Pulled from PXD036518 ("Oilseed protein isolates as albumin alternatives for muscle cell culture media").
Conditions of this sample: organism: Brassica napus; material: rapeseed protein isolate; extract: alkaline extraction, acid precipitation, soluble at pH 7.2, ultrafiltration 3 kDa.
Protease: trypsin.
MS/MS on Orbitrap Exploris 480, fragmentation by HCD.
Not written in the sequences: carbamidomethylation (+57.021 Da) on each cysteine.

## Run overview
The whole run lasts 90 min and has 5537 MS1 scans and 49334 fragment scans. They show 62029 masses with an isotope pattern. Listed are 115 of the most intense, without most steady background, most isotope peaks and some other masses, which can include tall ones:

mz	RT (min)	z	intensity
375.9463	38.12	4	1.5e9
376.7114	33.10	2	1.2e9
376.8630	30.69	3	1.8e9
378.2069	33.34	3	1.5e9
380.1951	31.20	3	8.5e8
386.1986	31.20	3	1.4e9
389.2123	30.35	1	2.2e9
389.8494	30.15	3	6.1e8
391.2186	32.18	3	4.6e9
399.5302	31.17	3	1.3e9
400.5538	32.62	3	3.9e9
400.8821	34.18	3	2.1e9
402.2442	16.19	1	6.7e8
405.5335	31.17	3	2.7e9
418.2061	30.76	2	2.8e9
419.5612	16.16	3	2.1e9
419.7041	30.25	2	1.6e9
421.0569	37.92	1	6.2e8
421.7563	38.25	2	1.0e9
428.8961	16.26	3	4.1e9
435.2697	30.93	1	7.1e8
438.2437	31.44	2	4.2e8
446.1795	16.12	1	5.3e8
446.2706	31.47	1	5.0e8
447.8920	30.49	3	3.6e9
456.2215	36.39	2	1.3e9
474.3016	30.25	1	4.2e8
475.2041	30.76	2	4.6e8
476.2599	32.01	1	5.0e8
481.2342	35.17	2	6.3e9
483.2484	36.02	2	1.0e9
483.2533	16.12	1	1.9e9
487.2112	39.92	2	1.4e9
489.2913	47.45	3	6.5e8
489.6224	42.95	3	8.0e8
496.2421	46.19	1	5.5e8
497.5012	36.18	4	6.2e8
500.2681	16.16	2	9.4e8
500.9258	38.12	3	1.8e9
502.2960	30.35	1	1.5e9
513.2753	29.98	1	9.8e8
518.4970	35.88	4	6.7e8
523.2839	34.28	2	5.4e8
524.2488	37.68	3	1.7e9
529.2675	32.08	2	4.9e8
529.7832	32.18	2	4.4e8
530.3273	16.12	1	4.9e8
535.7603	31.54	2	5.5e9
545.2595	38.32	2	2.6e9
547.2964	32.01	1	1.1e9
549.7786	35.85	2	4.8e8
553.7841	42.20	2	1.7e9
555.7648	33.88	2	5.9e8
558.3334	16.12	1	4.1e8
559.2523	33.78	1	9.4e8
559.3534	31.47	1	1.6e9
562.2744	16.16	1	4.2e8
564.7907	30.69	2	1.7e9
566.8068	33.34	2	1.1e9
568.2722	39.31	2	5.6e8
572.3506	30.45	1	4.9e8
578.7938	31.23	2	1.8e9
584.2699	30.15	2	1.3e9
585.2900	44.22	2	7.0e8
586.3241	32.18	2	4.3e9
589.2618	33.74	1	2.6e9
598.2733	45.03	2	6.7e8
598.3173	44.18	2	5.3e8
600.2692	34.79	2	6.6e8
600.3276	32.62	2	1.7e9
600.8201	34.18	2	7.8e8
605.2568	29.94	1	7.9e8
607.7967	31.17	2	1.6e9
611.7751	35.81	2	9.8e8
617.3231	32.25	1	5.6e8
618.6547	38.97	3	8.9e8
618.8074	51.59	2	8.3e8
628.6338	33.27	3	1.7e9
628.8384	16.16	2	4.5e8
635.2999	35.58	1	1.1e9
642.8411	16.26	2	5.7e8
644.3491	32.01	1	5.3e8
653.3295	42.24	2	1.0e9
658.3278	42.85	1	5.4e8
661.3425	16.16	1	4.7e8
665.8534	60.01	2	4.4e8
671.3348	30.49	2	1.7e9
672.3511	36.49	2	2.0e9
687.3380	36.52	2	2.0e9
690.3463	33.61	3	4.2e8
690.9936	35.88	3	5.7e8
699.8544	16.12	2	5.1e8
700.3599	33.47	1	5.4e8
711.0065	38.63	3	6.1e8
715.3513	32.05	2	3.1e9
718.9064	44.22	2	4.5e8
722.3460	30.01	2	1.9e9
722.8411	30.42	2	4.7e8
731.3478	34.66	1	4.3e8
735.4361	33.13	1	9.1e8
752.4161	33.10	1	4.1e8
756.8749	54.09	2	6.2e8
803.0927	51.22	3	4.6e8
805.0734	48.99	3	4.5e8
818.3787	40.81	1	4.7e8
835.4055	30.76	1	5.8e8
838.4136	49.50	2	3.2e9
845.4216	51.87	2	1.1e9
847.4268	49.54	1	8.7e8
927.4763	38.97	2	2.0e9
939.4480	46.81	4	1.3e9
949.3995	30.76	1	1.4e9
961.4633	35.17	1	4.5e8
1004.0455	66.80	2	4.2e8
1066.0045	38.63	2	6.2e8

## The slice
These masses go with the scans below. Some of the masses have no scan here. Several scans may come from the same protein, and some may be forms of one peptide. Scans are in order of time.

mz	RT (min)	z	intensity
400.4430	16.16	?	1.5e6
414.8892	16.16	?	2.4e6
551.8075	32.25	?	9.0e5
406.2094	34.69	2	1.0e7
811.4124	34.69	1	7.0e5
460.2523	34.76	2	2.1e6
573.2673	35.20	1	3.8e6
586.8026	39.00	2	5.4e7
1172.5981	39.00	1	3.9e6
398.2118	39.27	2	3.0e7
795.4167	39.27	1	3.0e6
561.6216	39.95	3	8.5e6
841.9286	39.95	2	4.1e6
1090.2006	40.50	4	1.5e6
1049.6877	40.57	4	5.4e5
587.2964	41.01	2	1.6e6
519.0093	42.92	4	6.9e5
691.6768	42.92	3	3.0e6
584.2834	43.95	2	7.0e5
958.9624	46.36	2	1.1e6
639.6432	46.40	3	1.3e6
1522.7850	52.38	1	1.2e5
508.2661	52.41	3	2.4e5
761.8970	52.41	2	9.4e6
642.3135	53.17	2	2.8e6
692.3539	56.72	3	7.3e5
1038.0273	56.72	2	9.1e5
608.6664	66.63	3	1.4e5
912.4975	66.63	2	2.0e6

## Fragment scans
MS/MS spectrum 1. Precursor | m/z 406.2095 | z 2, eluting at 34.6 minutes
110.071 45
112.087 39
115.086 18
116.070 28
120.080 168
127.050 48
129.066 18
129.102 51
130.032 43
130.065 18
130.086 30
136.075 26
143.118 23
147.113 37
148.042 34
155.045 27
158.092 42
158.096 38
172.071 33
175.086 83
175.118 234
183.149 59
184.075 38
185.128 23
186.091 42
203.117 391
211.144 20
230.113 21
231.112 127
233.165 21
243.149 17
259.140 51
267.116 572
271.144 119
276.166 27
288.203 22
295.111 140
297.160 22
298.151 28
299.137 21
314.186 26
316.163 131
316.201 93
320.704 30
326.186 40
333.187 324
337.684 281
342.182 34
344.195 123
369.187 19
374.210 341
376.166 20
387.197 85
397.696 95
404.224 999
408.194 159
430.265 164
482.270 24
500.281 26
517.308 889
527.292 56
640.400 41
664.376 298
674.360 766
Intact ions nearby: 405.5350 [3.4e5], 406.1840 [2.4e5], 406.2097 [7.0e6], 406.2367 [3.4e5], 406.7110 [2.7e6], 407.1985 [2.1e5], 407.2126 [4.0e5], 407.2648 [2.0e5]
Best hit: M[+15.9949]FLAGTR
Conf.: 0.99
Interpreted peaks:
ion	m/z
immonium R-17	112.087
immonium F	120.080
int(AG)	129.066
y1-17	158.092
y1	175.118
int(LA)	185.128
int(AGT)	230.113
b2-64	231.112
y2-17	259.140
a2	267.116
y2	276.166
b2	295.111
y3-17	316.163
y3	333.187
b3-64	344.195
precursor-64^2	374.210
y4-17	387.197
precursor-17^2	397.696
y4	404.224
b3	408.194
y5-17	500.281
y5	517.308
y6	664.376

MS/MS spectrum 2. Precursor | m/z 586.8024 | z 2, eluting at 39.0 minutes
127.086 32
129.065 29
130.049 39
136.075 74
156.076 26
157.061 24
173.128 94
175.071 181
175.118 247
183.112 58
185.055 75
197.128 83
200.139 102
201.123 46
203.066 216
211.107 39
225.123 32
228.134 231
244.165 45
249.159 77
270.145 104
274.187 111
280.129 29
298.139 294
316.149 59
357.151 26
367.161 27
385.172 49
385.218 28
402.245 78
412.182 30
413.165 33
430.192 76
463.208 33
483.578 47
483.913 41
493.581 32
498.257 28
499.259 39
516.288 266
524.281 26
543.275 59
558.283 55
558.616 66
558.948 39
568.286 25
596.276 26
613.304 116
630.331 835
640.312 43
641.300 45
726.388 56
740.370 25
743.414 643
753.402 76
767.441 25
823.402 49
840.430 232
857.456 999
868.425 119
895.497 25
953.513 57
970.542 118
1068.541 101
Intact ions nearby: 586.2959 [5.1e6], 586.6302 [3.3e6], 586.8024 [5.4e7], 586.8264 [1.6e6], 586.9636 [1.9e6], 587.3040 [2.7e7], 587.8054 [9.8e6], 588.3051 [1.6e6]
Best hit: DSLNLNNQVR
Conf.: 0.99
Interpreted peaks:
ion	m/z
int(SL-28)	173.128
a2	175.071
y1	175.118
int(SL-18)	183.112
b2-18	185.055
int(LN-28)	200.139
int(SL)	201.123
b2	203.066
int(LN)	228.134
y2	274.187
b3-18	298.139
b3	316.149
int(NNQ)	357.151
y3-17	385.218
y3	402.245
b4-18	412.182
b4-17	413.165
b4	430.192
y4-17	499.259
y4	516.288
b5	543.275
y5-17	613.304
y5	630.331
y6-17	726.388
y6	743.414
y7-17	840.430
y7	857.456
y8-17	953.513
y8	970.542

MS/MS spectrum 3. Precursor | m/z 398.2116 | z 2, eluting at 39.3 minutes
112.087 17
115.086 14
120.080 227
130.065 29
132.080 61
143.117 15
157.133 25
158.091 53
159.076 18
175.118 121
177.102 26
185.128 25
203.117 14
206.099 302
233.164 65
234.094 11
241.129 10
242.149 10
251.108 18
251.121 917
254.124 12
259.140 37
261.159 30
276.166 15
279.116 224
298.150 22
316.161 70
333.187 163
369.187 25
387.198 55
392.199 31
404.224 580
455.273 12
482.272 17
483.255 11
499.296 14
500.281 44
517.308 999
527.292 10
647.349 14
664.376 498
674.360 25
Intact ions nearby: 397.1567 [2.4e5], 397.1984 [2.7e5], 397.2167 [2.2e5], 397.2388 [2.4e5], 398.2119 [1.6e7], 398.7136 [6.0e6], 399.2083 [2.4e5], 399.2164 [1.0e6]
Relative to scan 1, the neutral mass is about 16.00 Da lighter. The peaks in common include that scan's y1, y2, y3, y4, y5 and y6. Shifted by that mass: that scan's b2 to 279.116, b3 to 392.199.
Best hit: MFLAGTR
Conf.: 0.99
Interpreted peaks:
ion	m/z
immonium R-17	112.087
immonium F	120.080
int(LA-28)	157.133
y1-17	158.091
int(GT)	159.076
y1	175.118
int(LA)	185.128
int(FL-28)	233.164
int(LAG)	242.149
a2	251.121
y2-17	259.140
int(FL)	261.159
y2	276.166
b2	279.116
y3-17	316.161
y3	333.187
y4-17	387.198
b3	392.199
y4	404.224
y5-18	499.296
y5-17	500.281
y5	517.308
y6-17	647.349
y6	664.376

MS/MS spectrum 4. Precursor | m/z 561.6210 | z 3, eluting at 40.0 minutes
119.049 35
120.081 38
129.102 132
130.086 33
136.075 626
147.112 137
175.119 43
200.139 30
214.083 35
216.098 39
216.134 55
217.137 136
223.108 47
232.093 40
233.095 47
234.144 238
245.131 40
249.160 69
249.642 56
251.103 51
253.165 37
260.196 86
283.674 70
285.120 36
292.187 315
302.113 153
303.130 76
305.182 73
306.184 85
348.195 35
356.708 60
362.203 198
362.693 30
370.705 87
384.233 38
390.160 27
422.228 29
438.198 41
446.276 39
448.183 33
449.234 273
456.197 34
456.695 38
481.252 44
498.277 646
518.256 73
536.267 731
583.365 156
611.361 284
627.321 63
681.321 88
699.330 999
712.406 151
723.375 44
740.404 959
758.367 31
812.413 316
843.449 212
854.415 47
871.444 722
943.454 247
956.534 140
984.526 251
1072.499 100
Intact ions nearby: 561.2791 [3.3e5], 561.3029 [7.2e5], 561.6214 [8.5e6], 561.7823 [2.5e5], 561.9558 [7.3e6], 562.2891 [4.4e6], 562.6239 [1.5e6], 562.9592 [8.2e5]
Best hit: LRNNIEMLYSSGASK
Conf.: 0.99
Interpreted peaks:
ion	m/z
y1-18	129.102
y1-17	130.086
immonium Y	136.075
y1	147.112
int(SSG-18)	214.083
int(SGA)	216.098
y2-18	216.134
int(ML-28)	217.137
int(YS-28)	223.108
int(SSG)	232.093
y2	234.144
int(ML)	245.131
b4^2	249.642
int(YS)	251.103
b2-17	253.165
int(SSGA)	303.130
y3	305.182
b5^2	306.184
y4	362.203
b6^2	370.705
b3	384.233
y5	449.234
b4-17	481.252
b4	498.277
y6-18	518.256
y6	536.267
a5	583.365
b5	611.361
y7-18	681.321
y7	699.330
a6	712.406
b6-17	723.375
b6	740.404
y8	812.413
a7	843.449
b7-17	854.415
b7	871.444
y9	943.454
a8	956.534
b8	984.526
y10	1072.499

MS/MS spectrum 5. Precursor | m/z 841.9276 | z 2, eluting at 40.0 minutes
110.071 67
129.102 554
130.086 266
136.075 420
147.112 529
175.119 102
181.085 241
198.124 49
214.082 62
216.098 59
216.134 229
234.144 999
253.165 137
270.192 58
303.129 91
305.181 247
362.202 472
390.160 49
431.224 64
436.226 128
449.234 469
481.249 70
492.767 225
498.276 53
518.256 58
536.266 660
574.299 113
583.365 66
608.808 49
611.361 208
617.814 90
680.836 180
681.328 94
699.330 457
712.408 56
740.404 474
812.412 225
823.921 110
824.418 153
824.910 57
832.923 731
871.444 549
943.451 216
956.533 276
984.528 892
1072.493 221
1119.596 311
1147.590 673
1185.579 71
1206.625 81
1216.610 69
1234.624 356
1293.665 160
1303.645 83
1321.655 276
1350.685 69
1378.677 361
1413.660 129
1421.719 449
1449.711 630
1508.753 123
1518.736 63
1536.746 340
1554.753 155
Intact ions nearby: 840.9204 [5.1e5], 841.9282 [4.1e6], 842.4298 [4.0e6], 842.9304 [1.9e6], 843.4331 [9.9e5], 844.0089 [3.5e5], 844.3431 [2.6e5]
Same neutral mass as scan 4, in a different charge state and at about the same time. The peaks in common include scan 4's y3, y4, y5, y6, y7, y8, y9 and y10.
Best hit: LRNNIEMLYSSGASK
Conf.: 0.99
Interpreted peaks:
ion	m/z
y1-18	129.102
y1-17	130.086
immonium Y	136.075
y1	147.112
int(SGA)	216.098
y2-18	216.134
y2	234.144
b2-17	253.165
b2	270.192
int(SSGA)	303.129
y3	305.181
y4	362.202
y5-18	431.224
b7^2	436.226
y5	449.234
b4-17	481.249
b8^2	492.767
b4	498.276
y6-18	518.256
y6	536.266
b9^2	574.299
a5	583.365
b10-18^2	608.808
b5	611.361
b10^2	617.814
b12-18^2	680.836
y7	699.330
a6	712.408
b6	740.404
y8	812.412
precursor-18^2	832.923
b7	871.444
y9	943.451
a8	956.533
b8	984.528
y10	1072.493
a9	1119.596
b9	1147.590
y11	1185.579
a10	1206.625
b10-18	1216.610
b10	1234.624
a11	1293.665
b11-18	1303.645
b11	1321.655
a12	1350.685
b12	1378.677
y13	1413.660
a13	1421.719
b13	1449.711
a14	1508.753
b14-18	1518.736
b14	1536.746

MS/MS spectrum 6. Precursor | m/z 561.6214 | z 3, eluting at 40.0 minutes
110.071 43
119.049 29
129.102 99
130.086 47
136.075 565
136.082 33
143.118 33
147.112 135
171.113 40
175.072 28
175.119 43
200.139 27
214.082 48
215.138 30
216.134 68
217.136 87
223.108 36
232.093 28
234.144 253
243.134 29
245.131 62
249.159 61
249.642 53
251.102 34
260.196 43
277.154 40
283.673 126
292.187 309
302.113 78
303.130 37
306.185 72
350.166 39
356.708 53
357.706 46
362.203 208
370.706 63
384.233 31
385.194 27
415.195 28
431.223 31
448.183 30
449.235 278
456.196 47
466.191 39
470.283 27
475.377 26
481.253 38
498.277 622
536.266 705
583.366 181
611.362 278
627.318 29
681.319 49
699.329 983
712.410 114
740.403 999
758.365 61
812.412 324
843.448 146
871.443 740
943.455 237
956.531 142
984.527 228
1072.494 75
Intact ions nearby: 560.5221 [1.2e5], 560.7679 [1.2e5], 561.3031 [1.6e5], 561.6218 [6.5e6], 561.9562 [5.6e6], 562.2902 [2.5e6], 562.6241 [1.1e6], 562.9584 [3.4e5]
Same precursor as scan 4 and at about the same time. Recurring here: scan 4's y2, y4, y5, y6, y7, y8, y9 and y10.
Best hit: LRNNIEMLYSSGASK
Conf.: 0.99
Interpreted peaks:
ion	m/z
y1-18	129.102
y1-17	130.086
immonium Y	136.075
y1	147.112
int(SS)	175.072
int(SSG-18)	214.082
int(IE-28)	215.138
y2-18	216.134
int(ML-28)	217.136
int(YS-28)	223.108
int(SSG)	232.093
y2	234.144
int(IE)	243.134
int(ML)	245.131
int(LY-28)	249.159
b4^2	249.642
int(YS)	251.102
int(LY)	277.154
int(SSGA)	303.130
b5^2	306.185
y7^2	350.166
y4	362.203
b6^2	370.706
b3	384.233
int(RNN)	385.194
y5-18	431.223
y5	449.235
a4	470.283
b4-17	481.253
b4	498.277
y6	536.266
a5	583.366
b5	611.362
y7-18	681.319
y7	699.329
a6	712.410
b6	740.403
y8	812.412
a7	843.448
b7	871.443
y9	943.455
a8	956.531
b8	984.527
y10	1072.494

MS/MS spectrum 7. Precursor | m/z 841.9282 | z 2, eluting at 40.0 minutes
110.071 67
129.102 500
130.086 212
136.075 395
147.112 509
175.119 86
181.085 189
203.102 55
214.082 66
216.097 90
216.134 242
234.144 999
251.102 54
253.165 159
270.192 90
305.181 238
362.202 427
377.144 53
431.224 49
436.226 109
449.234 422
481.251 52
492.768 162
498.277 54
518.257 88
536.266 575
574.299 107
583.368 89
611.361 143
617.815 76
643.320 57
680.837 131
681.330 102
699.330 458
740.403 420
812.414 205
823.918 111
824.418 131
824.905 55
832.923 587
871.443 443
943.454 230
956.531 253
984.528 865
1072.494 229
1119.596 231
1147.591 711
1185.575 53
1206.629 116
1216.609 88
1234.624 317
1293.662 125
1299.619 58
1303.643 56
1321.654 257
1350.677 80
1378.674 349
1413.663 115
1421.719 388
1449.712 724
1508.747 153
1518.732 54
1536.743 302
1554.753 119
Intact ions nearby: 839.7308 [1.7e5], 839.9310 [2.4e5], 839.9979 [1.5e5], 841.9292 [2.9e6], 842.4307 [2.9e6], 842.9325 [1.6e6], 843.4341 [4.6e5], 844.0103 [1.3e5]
The same neutral mass as scan 6, at another charge and at about the same time. Shared peaks include that scan's y2, y4, y5, y6, y7, y8, y9 and y10.
Best hit: LRNNIEMLYSSGASK
Conf.: 0.99
Interpreted peaks:
ion	m/z
y1-18	129.102
y1-17	130.086
immonium Y	136.075
y1	147.112
int(SGA)	216.097
y2-18	216.134
y2	234.144
int(YS)	251.102
b2-17	253.165
b2	270.192
y3	305.181
y4	362.202
y5-18	431.224
b7^2	436.226
y5	449.234
b4-17	481.251
b8^2	492.768
b4	498.277
y6-18	518.257
y6	536.266
b9^2	574.299
a5	583.368
b5	611.361
b10^2	617.815
b12-18^2	680.837
y7	699.330
b6	740.403
y8	812.414
precursor-18^2	832.923
b7	871.443
y9	943.454
a8	956.531
b8	984.528
y10	1072.494
a9	1119.596
b9	1147.591
y11	1185.575
a10	1206.629
b10-18	1216.609
b10	1234.624
a11	1293.662
y12	1299.619
b11-18	1303.643
b11	1321.654
a12	1350.677
b12	1378.674
y13	1413.663
a13	1421.719
b13	1449.712
a14	1508.747
b14-18	1518.732
b14	1536.743

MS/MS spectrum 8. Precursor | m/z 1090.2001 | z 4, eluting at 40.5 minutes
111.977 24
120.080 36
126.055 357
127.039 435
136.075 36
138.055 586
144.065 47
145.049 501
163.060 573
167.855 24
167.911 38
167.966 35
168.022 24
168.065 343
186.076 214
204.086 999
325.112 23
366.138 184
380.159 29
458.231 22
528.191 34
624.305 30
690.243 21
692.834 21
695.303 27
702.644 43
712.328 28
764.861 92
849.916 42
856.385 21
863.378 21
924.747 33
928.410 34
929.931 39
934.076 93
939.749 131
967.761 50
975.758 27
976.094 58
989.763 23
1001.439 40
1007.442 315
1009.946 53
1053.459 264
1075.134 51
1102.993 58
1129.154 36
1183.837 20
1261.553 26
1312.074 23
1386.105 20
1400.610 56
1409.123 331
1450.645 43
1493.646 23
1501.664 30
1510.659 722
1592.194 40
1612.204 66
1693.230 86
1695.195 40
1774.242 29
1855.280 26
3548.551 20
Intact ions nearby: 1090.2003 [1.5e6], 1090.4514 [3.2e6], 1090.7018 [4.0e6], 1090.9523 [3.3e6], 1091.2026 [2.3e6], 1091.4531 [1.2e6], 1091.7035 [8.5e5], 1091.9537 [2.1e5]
Best hit: YSFTN[+1540.5285]VSCCGIGSHNAFGCGRPNVR
Conf.: 0.90
Interpreted peaks:
ion	m/z
immonium F	120.080
immonium Y	136.075
HexNAc fragment oxonium	138.055
HexNAc fragment oxonium	144.065
HexNAc-2H2O oxonium	168.065
HexNAc-H2O oxonium	186.076
HexNAc oxonium	204.086
HexHexNAc oxonium	366.138
b3-18	380.159
y8^2	458.231
Hex2HexNAc oxonium	528.191
y11^2	624.305
y12^2	692.834
b6-17	695.303
y19^3	702.644
b6	712.328
y14^2	764.861
y16^2	849.916
y23^3	856.385
y17^2	929.931
Y0^3	939.749
y18-17^2	1001.439
Y1^3	1007.442
y18^2	1009.946
y19^2	1053.459
Y2^3	1075.134
y20^2	1102.993
Y3^3	1129.154
Y0^2	1409.123
Y1^2	1510.659
Y2^2	1612.204
Y3^2	1693.230
Y4^2	1774.242
Y5^2	1855.280

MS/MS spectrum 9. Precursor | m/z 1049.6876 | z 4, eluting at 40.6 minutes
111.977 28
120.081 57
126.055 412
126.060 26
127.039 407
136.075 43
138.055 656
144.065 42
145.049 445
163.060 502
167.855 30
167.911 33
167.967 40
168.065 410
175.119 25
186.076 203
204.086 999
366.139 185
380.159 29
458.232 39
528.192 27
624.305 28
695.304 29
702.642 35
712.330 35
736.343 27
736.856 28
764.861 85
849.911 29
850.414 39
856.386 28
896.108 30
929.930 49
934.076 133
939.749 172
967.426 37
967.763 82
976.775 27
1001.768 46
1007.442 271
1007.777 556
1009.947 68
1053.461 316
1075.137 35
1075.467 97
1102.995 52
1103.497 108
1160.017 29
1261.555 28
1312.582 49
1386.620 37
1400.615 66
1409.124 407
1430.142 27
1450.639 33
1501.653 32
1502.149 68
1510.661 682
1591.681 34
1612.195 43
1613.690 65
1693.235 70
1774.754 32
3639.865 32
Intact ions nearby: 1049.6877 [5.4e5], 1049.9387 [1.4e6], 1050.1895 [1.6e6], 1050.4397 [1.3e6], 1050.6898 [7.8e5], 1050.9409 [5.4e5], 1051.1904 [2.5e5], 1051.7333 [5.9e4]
Best hit: YSFTN[+1378.4757]VSCCGIGSHNAFGCGRPNVR
Conf.: 0.90
Interpreted peaks:
ion	m/z
immonium F	120.081
immonium Y	136.075
HexNAc fragment oxonium	138.055
HexNAc fragment oxonium	144.065
HexNAc-2H2O oxonium	168.065
y1	175.119
HexNAc-H2O oxonium	186.076
HexNAc oxonium	204.086
HexHexNAc oxonium	366.139
b3-18	380.159
y8^2	458.232
Hex2HexNAc oxonium	528.192
y11^2	624.305
b6-17	695.304
y19^3	702.642
b6	712.330
y14^2	764.861
y16^2	849.911
y16^2 iso1	850.414
y23^3	856.386
y17^2	929.930
Y0^3	939.749
Y1^3	1007.442
Y1^3 iso1	1007.777
y18^2	1009.947
y19^2	1053.461
Y2^3	1075.137
Y2^3 iso1	1075.467
y20^2	1102.995
y20^2 iso1	1103.497
y21^2	1160.017
Y0^2	1409.124
Y1^2	1510.661
Y2^2	1612.195
Y3^2	1693.235

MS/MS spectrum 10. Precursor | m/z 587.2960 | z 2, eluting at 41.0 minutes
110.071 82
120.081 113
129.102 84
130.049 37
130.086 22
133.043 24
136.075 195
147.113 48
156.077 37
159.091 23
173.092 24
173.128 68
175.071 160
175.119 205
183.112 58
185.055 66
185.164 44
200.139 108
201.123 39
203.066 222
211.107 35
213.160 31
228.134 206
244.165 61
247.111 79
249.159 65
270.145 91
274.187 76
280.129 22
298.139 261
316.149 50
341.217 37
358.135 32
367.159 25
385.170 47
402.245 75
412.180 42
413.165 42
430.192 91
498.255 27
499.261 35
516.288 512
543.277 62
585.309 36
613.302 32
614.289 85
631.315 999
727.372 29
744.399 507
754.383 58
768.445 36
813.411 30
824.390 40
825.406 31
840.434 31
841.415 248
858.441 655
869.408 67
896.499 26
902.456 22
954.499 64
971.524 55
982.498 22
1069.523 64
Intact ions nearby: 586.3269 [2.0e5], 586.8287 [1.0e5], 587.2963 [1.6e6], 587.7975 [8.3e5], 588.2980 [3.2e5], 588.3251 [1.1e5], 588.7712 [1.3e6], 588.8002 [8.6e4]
Relative to scan 2, this peptide measures about 0.99 Da heavier. Recurring here: that scan's b2, b3, b4, b5, y1, y2, y3 and y4. Shifted by that mass: that scan's y5 to 631.315, y6 to 744.399, y7 to 858.441, y8 to 971.524.
Best hit: DSLNLN[+0.9840]NQVR
Conf.: 0.99
Interpreted peaks:
ion	m/z
int(SL-28)	173.128
a2	175.071
y1	175.119
int(SL-18)	183.112
b2-18	185.055
int(LN-28)	200.139
int(SL)	201.123
b2	203.066
int(LN)	228.134
y2	274.187
b3-18	298.139
b3	316.149
int(LNL)	341.217
int(N[+0.9840]NQ)	358.135
y3	402.245
b4-18	412.180
b4-17	413.165
b4	430.192
y4-17	499.261
y4	516.288
b5	543.277
y5-17	614.289
y5	631.315
y6-17	727.372
y6	744.399
y7-17	841.415
y7	858.441
y8-17	954.499
y8	971.524

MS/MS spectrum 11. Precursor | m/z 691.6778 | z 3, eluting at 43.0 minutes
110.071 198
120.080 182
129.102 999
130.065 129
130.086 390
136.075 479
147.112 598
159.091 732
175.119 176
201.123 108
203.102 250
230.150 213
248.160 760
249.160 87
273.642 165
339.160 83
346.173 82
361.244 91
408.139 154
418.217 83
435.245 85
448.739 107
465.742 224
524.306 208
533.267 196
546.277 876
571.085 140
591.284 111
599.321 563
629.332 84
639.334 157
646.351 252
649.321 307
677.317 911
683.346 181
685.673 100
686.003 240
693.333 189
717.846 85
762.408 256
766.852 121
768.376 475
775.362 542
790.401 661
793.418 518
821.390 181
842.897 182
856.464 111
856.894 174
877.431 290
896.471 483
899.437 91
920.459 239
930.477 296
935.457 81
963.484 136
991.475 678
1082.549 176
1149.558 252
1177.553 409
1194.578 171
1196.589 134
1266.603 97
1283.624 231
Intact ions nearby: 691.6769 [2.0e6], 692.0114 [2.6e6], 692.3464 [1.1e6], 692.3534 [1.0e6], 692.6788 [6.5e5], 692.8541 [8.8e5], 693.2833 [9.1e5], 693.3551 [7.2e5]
Best hit: RFNQMISNWKEDYITK
Conf.: 0.99
Interpreted peaks:
ion	m/z
immonium F	120.080
y1-18	129.102
y1-17	130.086
immonium Y	136.075
y1	147.112
immonium W	159.091
int(IS)	201.123
y2-18	230.150
y2	248.160
b4^2	273.642
b5^2	339.160
y3	361.244
int(EDY)	408.139
b3	418.217
y7^2	448.739
y4	524.306
y8-17^2	533.267
b4	546.277
y5	639.334
a5	649.321
b5	677.317
precursor-18^3	685.673
precursor-17^3	686.003
b11^2	717.846
a6	762.408
b12-17^2	766.852
y6	768.376
b12^2	775.362
b6	790.401
b13^2	856.894
b7	877.431
y7	896.471
a8	963.484
b8	991.475
y8	1082.549
a9	1149.558
b9	1177.553
y9	1196.589
y10-17	1266.603
y10	1283.624

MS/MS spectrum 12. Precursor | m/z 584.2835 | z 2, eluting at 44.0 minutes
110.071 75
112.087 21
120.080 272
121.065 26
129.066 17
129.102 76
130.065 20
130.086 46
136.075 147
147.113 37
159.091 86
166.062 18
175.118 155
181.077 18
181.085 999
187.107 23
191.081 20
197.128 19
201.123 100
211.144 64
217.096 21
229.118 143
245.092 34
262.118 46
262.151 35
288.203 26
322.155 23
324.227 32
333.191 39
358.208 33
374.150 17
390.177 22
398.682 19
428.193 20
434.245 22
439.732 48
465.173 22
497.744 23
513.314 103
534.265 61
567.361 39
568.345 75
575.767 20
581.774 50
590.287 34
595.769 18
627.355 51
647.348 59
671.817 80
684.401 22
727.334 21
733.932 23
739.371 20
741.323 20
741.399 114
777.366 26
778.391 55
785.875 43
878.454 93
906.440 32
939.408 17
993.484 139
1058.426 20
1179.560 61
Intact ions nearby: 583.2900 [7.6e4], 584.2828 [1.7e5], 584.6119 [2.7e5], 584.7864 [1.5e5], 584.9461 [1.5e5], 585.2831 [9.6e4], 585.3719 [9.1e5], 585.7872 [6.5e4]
Best hit: FNQMISNWK
Conf.: 0.99
Interpreted peaks:
ion	m/z
immonium F	120.080
y1-18	129.102
y1-17	130.086
y1	147.113
immonium W	159.091
b2-17	245.092
b2	262.118
y2	333.191
b3	390.177
y4	534.265
precursor-17^2	575.767
y5	647.348
y6	778.391
y7	906.440

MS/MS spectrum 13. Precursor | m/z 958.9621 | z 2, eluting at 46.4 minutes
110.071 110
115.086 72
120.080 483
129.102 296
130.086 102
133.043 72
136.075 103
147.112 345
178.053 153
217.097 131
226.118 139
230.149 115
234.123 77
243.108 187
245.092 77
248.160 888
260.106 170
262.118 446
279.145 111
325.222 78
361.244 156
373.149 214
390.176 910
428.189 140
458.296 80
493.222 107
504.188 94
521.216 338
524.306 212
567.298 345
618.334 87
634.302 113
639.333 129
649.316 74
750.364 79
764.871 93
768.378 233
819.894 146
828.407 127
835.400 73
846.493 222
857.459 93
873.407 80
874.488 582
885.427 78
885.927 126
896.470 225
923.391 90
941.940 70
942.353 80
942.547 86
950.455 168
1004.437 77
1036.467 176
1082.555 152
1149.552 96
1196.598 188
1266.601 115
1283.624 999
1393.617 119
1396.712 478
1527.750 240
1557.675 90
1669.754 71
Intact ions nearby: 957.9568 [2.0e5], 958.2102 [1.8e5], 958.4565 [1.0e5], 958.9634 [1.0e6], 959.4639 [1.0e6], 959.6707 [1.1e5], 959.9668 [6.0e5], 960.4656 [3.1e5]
Compared with scan 11, the neutral mass is about 156.10 Da lighter. Shared peaks include that scan's y3, y4, y5, y6, y7, y8, y9 and y10. Moved by the same mass: scan 11's b3 to 262.118 (b2 here), b4 to 390.176 (b3 here), b5 to 521.216 (b4 here), b6 to 634.302 (b5 here).
Best hit: FNQMISNWKEDYITK
Conf.: 0.99
Interpreted peaks:
ion	m/z
immonium F	120.080
y1-18	129.102
y1-17	130.086
immonium Y	136.075
y1	147.112
y2-18	230.149
a2	234.123
int(NQ)	243.108
b2-17	245.092
y2	248.160
int(QM)	260.106
b2	262.118
y3	361.244
b3-17	373.149
b3	390.176
a4	493.222
b4-17	504.188
b4	521.216
y4	524.306
b5	634.302
y5	639.333
y6-18	750.364
y6	768.378
y13-17^2	819.894
y13^2	828.407
y14^2	885.427
y14^2 iso1	885.927
y7	896.470
precursor-17^2	950.455
y8	1082.555
b9	1149.552
y9	1196.598
y10-17	1266.601
y10	1283.624
b11	1393.617
y11	1396.712
y12	1527.750
b13	1669.754

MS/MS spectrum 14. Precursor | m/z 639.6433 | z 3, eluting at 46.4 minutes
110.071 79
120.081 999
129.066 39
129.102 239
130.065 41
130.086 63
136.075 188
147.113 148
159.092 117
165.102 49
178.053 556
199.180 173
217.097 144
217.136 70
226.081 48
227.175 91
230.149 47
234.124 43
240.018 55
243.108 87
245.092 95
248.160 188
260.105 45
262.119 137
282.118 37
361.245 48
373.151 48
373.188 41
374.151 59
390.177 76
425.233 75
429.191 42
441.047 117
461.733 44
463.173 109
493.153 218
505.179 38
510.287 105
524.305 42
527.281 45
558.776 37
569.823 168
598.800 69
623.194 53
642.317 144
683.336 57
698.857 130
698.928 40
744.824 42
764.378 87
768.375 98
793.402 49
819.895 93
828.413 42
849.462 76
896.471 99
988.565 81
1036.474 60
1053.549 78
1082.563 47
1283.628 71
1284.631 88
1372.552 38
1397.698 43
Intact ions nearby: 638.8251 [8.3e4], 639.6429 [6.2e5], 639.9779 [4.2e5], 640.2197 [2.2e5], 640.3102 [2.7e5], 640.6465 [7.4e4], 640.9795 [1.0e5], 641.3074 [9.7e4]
The same neutral mass as scan 13, at another charge and at about the same time. Recurring here: scan 13's y1, y2, y3, y4, y6, y7, y10 and y13^2.
Best hit: FNQMISNWKEDYITK
Conf.: 0.99
Interpreted peaks:
ion	m/z
immonium F	120.081
y1-18	129.102
y1-17	130.086
immonium Y	136.075
y1	147.113
immonium W	159.092
y2-18	230.149
a2	234.124
int(NQ)	243.108
b2-17	245.092
y2	248.160
int(QM)	260.105
b2	262.119
y3	361.245
b3-17	373.151
int(QMI)	373.188
int(NQM)	374.151
b3	390.177
y4	524.305
y9^2	598.800
y10^2	642.317
y11^2	698.857
y12^2	764.378
y6	768.375
y13-17^2	819.895
y13^2	828.413
y7	896.471
y10	1283.628
y10 iso1	1284.631

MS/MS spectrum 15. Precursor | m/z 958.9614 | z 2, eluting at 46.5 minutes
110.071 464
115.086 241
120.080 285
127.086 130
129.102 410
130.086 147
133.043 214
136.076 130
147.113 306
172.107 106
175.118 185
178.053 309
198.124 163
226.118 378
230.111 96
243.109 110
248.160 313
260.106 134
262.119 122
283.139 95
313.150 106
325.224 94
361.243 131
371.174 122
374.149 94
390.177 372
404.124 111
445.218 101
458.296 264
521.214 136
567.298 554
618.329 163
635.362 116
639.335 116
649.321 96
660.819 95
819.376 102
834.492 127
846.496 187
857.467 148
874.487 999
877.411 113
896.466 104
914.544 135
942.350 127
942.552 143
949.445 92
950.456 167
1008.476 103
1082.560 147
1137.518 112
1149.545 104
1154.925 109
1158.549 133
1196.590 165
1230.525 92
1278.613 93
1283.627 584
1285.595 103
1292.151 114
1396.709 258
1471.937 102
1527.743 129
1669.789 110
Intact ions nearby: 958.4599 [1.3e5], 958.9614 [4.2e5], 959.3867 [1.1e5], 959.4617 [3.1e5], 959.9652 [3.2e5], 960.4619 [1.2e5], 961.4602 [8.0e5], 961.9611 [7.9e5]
Same neutral mass as scan 14, in a different charge state and at about the same time. Shared peaks include scan 14's b2, b3, y1, y2, y3, y7 and y10.
Best hit: FNQMISNWKEDYITK
Conf.: 0.99
Interpreted peaks:
ion	m/z
immonium F	120.080
y1-18	129.102
y1-17	130.086
immonium Y	136.076
y1	147.113
y2	248.160
b2	262.119
y3	361.243
int(NQM)	374.149
b3	390.177
b4	521.214
y5	639.335
b14-17^2	877.411
y7	896.466
precursor-17^2	950.456
y8	1082.560
b9	1149.545
y9	1196.590
b10	1278.613
y10	1283.627
y11	1396.709
y12	1527.743
b13	1669.789

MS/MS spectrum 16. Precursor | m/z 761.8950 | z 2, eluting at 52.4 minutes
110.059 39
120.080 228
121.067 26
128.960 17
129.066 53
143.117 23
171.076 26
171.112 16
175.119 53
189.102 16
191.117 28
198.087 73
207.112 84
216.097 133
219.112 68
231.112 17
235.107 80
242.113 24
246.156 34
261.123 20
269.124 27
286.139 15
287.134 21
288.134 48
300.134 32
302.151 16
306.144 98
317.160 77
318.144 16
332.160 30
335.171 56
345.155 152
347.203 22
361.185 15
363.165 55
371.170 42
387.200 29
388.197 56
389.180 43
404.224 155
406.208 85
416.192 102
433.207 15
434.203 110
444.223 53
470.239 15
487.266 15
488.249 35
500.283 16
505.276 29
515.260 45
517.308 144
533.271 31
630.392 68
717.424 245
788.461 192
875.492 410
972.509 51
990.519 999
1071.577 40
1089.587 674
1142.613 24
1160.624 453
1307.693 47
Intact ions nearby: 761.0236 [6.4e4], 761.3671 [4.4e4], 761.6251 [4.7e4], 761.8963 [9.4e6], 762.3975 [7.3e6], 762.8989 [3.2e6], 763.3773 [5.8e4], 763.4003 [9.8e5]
Best hit: GASFAVDSASILGTAR
Conf.: 0.99
Interpreted peaks:
ion	m/z
immonium F	120.080
b2	129.066
int(AV-28)	143.117
int(AV)	171.112
y1	175.119
int(FA-28)	191.117
b3-18	198.087
int(SF-28)	207.112
b3	216.097
int(FA)	219.112
int(SF)	235.107
y2	246.156
int(AVD)	286.139
int(ASF-18)	288.134
int(ASF)	306.144
a4	335.171
b4-18	345.155
y3	347.203
b4	363.165
y4-17	387.200
y4	404.224
a5	406.208
b5-18	416.192
int(FAVD)	433.207
b5	434.203
y5-17	500.283
a6	505.276
b6-18	515.260
y5	517.308
b6	533.271
y6	630.392
y7	717.424
y8	788.461
y9	875.492
y10-18	972.509
y10	990.519
y11-18	1071.577
y11	1089.587
y12-18	1142.613
y12	1160.624
y13	1307.693

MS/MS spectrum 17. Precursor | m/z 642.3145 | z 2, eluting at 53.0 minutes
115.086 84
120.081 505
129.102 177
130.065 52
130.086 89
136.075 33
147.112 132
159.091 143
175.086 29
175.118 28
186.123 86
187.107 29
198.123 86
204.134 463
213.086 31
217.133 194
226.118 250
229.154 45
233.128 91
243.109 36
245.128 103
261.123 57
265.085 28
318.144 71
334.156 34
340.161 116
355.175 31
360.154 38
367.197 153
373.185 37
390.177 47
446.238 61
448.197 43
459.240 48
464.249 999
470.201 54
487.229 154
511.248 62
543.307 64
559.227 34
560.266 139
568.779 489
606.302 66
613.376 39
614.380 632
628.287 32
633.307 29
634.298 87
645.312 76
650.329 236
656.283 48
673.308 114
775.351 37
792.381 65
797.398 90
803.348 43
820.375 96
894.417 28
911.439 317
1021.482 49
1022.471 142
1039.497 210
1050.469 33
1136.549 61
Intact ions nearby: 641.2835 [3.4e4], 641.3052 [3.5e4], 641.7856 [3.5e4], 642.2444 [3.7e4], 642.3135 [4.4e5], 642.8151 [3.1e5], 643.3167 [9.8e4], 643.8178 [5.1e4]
Best hit: FPQNFWPYGK
Conf.: 0.99
Interpreted peaks:
ion	m/z
immonium F	120.081
y1-18	129.102
y1-17	130.086
immonium Y	136.075
y1	147.112
immonium W	159.091
y2-18	186.123
y2-17	187.107
int(PQ-28)	198.123
y2	204.134
a2	217.133
int(PQ)	226.118
int(PY-28)	233.128
int(QN)	243.109
b2	245.128
int(PY)	261.123
int(PYG)	318.144
int(FW)	334.156
int(PQN)	340.161
b3-18	355.175
y3	367.197
b3	373.185
int(QNF)	390.177
y4-18	446.238
int(NFW)	448.197
y4	464.249
b4-17	470.201
b4	487.229
y9-17^2	560.266
y9^2	568.779
a5	606.302
precursor-18^2	633.307
b5	634.298
y5	650.329
int(PQNFW)	673.308
a6	792.381
y6	797.398
b6-17	803.348
b6	820.375
y7-17	894.417
y7	911.439
y8-17	1022.471
y8	1039.497
y9	1136.549

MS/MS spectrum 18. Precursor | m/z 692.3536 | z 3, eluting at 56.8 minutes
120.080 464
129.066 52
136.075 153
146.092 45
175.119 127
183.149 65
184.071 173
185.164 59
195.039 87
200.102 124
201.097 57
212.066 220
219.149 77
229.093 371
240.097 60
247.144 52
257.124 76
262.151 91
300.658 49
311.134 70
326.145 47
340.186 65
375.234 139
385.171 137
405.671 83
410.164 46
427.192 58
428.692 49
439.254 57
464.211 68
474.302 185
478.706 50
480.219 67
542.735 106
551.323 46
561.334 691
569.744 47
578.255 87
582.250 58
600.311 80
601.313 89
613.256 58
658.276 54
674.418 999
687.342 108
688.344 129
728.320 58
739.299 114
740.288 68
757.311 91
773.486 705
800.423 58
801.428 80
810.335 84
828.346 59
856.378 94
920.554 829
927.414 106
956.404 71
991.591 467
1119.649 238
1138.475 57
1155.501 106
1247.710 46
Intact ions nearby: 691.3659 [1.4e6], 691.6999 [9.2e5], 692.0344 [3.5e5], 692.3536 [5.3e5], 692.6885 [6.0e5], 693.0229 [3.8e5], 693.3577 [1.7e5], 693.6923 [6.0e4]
Best hit: NNPTADGSAQQAFVISVISR
Conf.: 0.99
Interpreted peaks:
ion	m/z
immonium F	120.080
y1	175.119
int(AQ)	200.102
a2	201.097
b2-17	212.066
int(FV-28)	219.149
b2	229.093
int(FV)	247.144
int(QQ)	257.124
y2	262.151
b3	326.145
y3	375.234
int(PTAD)	385.171
b4-17	410.164
b4	427.192
y4	474.302
b5-18	480.219
y10-18^2	551.323
y5	561.334
b6	613.256
y6	674.418
b8-18	739.299
b8-17	740.288
b8	757.311
y7	773.486
b9-18	810.335
b9	828.346
y8	920.554
b10	956.404
y9	991.591
y10	1119.649
b12-17	1138.475
b12	1155.501
y11	1247.710

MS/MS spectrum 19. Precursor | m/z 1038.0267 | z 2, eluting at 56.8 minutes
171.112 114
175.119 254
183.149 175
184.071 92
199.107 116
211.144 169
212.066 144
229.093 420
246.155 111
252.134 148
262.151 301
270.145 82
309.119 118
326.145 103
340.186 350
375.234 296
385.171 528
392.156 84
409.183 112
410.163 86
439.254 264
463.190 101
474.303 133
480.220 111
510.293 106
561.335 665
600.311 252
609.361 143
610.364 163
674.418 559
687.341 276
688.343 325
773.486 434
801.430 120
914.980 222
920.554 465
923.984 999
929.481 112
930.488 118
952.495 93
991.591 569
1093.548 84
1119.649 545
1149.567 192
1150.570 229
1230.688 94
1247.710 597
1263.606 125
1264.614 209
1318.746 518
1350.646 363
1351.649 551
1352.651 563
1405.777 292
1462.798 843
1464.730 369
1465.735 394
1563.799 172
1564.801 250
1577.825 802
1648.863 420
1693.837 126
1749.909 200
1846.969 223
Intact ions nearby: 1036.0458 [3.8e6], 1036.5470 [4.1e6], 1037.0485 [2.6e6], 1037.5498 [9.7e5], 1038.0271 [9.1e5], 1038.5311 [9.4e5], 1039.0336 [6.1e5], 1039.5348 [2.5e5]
Same neutral mass as scan 18, in a different charge state and at about the same time. The peaks in common include that scan's y4, y5, y6, y7, y8, y9, y10 and y11.
Best hit: NNPTADGSAQQAFVISVISR
Conf.: 0.99
Interpreted peaks:
ion	m/z
int(PT-28)	171.112
y1	175.119
int(PT)	199.107
b2-17	212.066
b2	229.093
int(PTA-18)	252.134
y2	262.151
int(PTA)	270.145
b3-17	309.119
b3	326.145
y3	375.234
int(PTAD)	385.171
b4-18	409.183
b4-17	410.163
y4	474.303
b5-18	480.220
y5	561.335
y6	674.418
y7	773.486
y18-18^2	914.980
y8	920.554
y18^2	923.984
y9	991.591
y10	1119.649
y11-17	1230.688
y11	1247.710
y12	1318.746
y13	1405.777
y14	1462.798
y15	1577.825
y16	1648.863
y17	1749.909
y18	1846.969

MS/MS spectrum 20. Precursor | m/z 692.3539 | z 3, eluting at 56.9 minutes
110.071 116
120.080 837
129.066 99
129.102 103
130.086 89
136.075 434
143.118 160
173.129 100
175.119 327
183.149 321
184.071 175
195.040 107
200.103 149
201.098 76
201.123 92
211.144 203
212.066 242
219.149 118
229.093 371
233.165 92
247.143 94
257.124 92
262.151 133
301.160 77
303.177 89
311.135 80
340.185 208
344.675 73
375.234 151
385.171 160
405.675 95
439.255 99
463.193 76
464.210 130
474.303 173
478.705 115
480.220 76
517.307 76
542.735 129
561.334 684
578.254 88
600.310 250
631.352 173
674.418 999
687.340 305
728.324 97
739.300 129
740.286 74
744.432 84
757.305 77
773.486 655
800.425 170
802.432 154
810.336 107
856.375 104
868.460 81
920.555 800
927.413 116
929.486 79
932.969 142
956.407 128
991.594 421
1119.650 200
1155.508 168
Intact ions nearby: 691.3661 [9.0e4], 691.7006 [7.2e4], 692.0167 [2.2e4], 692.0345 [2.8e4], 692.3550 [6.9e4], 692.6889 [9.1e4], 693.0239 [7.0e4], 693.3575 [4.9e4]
Same precursor as scan 18 and at about the same time. The peaks in common include that scan's y3, y4, y5, y6, y7, y8, y9 and y10.
Best hit: NNPTADGSAQQAFVISVISR
Conf.: 0.99
Interpreted peaks:
ion	m/z
immonium F	120.080
int(IS-28)	173.129
y1	175.119
int(AQ)	200.103
a2	201.098
int(IS)	201.123
b2-17	212.066
int(FV-28)	219.149
b2	229.093
int(FV)	247.143
int(QQ)	257.124
y2	262.151
y3	375.234
int(PTAD)	385.171
y4	474.303
b5-18	480.220
y5	561.334
y6	674.418
b8-18	739.300
b8-17	740.286
b8	757.305
y7	773.486
b9-18	810.336
y8	920.555
b10	956.407
y9	991.594
y10	1119.650
b12	1155.508

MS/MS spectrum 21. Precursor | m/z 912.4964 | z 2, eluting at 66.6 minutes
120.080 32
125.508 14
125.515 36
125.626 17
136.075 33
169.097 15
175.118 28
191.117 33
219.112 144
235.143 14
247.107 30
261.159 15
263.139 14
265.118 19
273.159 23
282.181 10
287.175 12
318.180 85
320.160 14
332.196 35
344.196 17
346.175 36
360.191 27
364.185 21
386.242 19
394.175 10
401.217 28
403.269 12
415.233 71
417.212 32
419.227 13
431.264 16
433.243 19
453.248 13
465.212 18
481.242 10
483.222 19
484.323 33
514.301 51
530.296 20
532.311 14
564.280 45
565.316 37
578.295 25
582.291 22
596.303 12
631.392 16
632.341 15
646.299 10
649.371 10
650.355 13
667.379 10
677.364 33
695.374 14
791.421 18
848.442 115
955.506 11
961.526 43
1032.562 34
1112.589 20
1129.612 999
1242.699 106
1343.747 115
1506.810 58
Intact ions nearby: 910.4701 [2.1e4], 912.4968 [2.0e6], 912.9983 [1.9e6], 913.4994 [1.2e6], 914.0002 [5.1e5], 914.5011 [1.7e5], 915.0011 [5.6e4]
Best hit: FAVYTLPALGCFPIVR
Conf.: 0.99
Interpreted peaks:
ion	m/z
immonium F	120.080
immonium Y	136.075
int(PA)	169.097
y1	175.118
a2	191.117
b2	219.112
int(VY-28)	235.143
int(YT-18)	247.107
int(VY)	263.139
int(YT)	265.118
int(LPA)	282.181
b3	318.180
int(VYT-18)	346.175
int(VYT)	364.185
a4	453.248
b4	481.242
y4	484.323
b5-18	564.280
y10^2	565.316
b5	582.291
y5	631.392
int(PALGCF)	646.299
a6	667.379
b6-18	677.364
b6	695.374
y6	791.421
y7	848.442
y8	961.526
y9	1032.562
y10-17	1112.589
y10	1129.612
y11	1242.699
y12	1343.747
y13	1506.810

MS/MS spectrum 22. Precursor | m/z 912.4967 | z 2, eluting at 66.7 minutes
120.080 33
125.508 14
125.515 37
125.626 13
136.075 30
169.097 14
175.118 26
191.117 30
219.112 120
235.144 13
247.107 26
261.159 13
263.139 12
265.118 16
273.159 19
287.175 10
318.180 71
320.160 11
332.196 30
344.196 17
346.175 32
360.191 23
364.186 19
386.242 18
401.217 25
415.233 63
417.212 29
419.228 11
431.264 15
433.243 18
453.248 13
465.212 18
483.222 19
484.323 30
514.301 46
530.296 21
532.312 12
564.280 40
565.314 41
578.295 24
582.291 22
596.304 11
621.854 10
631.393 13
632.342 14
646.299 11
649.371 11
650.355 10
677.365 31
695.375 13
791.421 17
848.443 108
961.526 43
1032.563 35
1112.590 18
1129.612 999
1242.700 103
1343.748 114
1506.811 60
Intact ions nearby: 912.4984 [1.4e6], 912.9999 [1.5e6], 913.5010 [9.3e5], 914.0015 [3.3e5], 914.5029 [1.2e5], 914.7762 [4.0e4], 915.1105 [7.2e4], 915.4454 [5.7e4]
The same precursor as scan 21 and at about the same time. The peaks in common include that scan's y7, y8, y9, y10, y10^2, y11, y12 and y13.
Best hit: FAVYTLPALGCFPIVR
Conf.: 0.99
Interpreted peaks:
ion	m/z
immonium F	120.080
immonium Y	136.075
int(PA)	169.097
y1	175.118
a2	191.117
b2	219.112
int(VY-28)	235.144
int(YT-18)	247.107
int(VY)	263.139
int(YT)	265.118
b3	318.180
int(VYT-18)	346.175
int(VYT)	364.186
y4	484.323
b5-18	564.280
y10^2	565.314
b5	582.291
y11^2	621.854
y5	631.393
int(PALGCF)	646.299
b6-18	677.365
b6	695.375
y6	791.421
y7	848.443
y8	961.526
y9	1032.563
y10-17	1112.590
y10	1129.612
y11	1242.700
y12	1343.748
y13	1506.811

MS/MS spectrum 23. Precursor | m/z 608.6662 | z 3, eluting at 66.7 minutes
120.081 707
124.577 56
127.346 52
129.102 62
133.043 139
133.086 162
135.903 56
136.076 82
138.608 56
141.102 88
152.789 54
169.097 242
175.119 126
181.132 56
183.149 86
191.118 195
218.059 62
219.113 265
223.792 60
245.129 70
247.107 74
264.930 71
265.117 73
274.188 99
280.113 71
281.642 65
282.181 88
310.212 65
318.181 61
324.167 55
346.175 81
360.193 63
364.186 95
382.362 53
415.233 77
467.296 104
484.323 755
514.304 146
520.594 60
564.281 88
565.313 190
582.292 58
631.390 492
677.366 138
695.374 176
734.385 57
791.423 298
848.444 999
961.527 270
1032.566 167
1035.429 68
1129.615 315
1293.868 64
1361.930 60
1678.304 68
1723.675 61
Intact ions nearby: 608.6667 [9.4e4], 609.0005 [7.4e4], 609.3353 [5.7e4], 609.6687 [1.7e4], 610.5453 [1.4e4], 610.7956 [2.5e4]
Same neutral mass as scan 21, in a different charge state and at about the same time. Shared peaks include scan 21's y4, y5, y6, y7, y8, y9, y10 and y10^2.
Best hit: FAVYTLPALGCFPIVR
Conf.: 0.99
Interpreted peaks:
ion	m/z
immonium F	120.081
immonium C(cam)	133.043
immonium Y	136.076
int(PA-28)	141.102
int(PA)	169.097
y1	175.119
a2	191.118
int(GC)	218.059
b2	219.113
int(FP)	245.129
int(YT-18)	247.107
int(YT)	265.117
y2	274.188
int(LPA)	282.181
int(PIV)	310.212
b3	318.181
int(VYT-18)	346.175
int(VYT)	364.186
y4-17	467.296
y4	484.323
b5-18	564.281
y10^2	565.313
b5	582.292
y5	631.390
b6-18	677.366
b6	695.374
y6	791.423
y7	848.444
y8	961.527
y9	1032.566
y10	1129.615

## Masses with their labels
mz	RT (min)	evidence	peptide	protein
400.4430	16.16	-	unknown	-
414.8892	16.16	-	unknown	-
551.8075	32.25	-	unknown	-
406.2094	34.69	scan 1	M[+15.9949]FLAGTR	Myrosinase-associated protein (A0ABQ8CU55)
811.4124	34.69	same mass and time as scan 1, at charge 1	M[+15.9949]FLAGTR	Myrosinase-associated protein (A0ABQ8CU55)
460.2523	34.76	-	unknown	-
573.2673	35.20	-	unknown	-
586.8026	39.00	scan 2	DSLNLNNQVR	Myrosinase-associated protein (A0ABQ8CU55)
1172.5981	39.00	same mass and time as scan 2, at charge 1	DSLNLNNQVR	Myrosinase-associated protein (A0ABQ8CU55)
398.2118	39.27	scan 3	MFLAGTR	Myrosinase-associated protein (A0ABQ8CU55)
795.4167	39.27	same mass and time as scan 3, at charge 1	MFLAGTR	Myrosinase-associated protein (A0ABQ8CU55)
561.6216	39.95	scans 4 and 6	LRNNIEMLYSSGASK	Myrosinase-associated protein (A0ABQ8CU55)
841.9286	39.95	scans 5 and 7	LRNNIEMLYSSGASK	Myrosinase-associated protein (A0ABQ8CU55)
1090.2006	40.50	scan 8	YSFTN[+1540.5285]VSCCGIGSHNAFGCGRPNVR	a variant or close relative of Myrosinase-associated protein (A0ABQ8CU55)
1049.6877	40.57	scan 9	YSFTN[+1378.4757]VSCCGIGSHNAFGCGRPNVR	a variant or close relative of Myrosinase-associated protein (A0ABQ8CU55)
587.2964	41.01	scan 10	DSLNLN[+0.9840]NQVR	Myrosinase-associated protein (A0ABQ8CU55)
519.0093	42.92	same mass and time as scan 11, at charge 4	RFNQMISNWKEDYITK	Myrosinase-associated protein (A0ABQ8CU55)
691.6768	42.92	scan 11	RFNQMISNWKEDYITK	Myrosinase-associated protein (A0ABQ8CU55)
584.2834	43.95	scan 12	FNQMISNWK	Myrosinase-associated protein (A0ABQ8CU55)
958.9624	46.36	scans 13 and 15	FNQMISNWKEDYITK	Myrosinase-associated protein (A0ABQ8CU55)
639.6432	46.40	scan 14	FNQMISNWKEDYITK	Myrosinase-associated protein (A0ABQ8CU55)
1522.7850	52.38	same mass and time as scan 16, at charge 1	GASFAVDSASILGTAR	Myrosinase-associated protein (A0ABQ8CU55)
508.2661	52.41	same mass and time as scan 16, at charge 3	GASFAVDSASILGTAR	Myrosinase-associated protein (A0ABQ8CU55)
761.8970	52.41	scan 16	GASFAVDSASILGTAR	Myrosinase-associated protein (A0ABQ8CU55)
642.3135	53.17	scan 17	FPQNFWPYGK	Myrosinase-associated protein (A0ABQ8CU55)
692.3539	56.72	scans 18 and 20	NNPTADGSAQQAFVISVISR	Myrosinase-associated protein (A0ABQ8CU55)
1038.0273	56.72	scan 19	NNPTADGSAQQAFVISVISR	Myrosinase-associated protein (A0ABQ8CU55)
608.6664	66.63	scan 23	FAVYTLPALGCFPIVR	a variant or close relative of Myrosinase-associated protein (A0ABQ8CU55)
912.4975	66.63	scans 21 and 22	FAVYTLPALGCFPIVR	a variant or close relative of Myrosinase-associated protein (A0ABQ8CU55)

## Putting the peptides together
- Scans 1, 2, 3, 4, 5, 6, 7, 8, 9, 10, 11, 12, 13, 14, 15, 16, 17, 18, 19, 20, 21, 22 and 23: 11 peptides of Myrosinase-associated protein (HID58_020627, A0ABQ8CU55) or of its close relatives.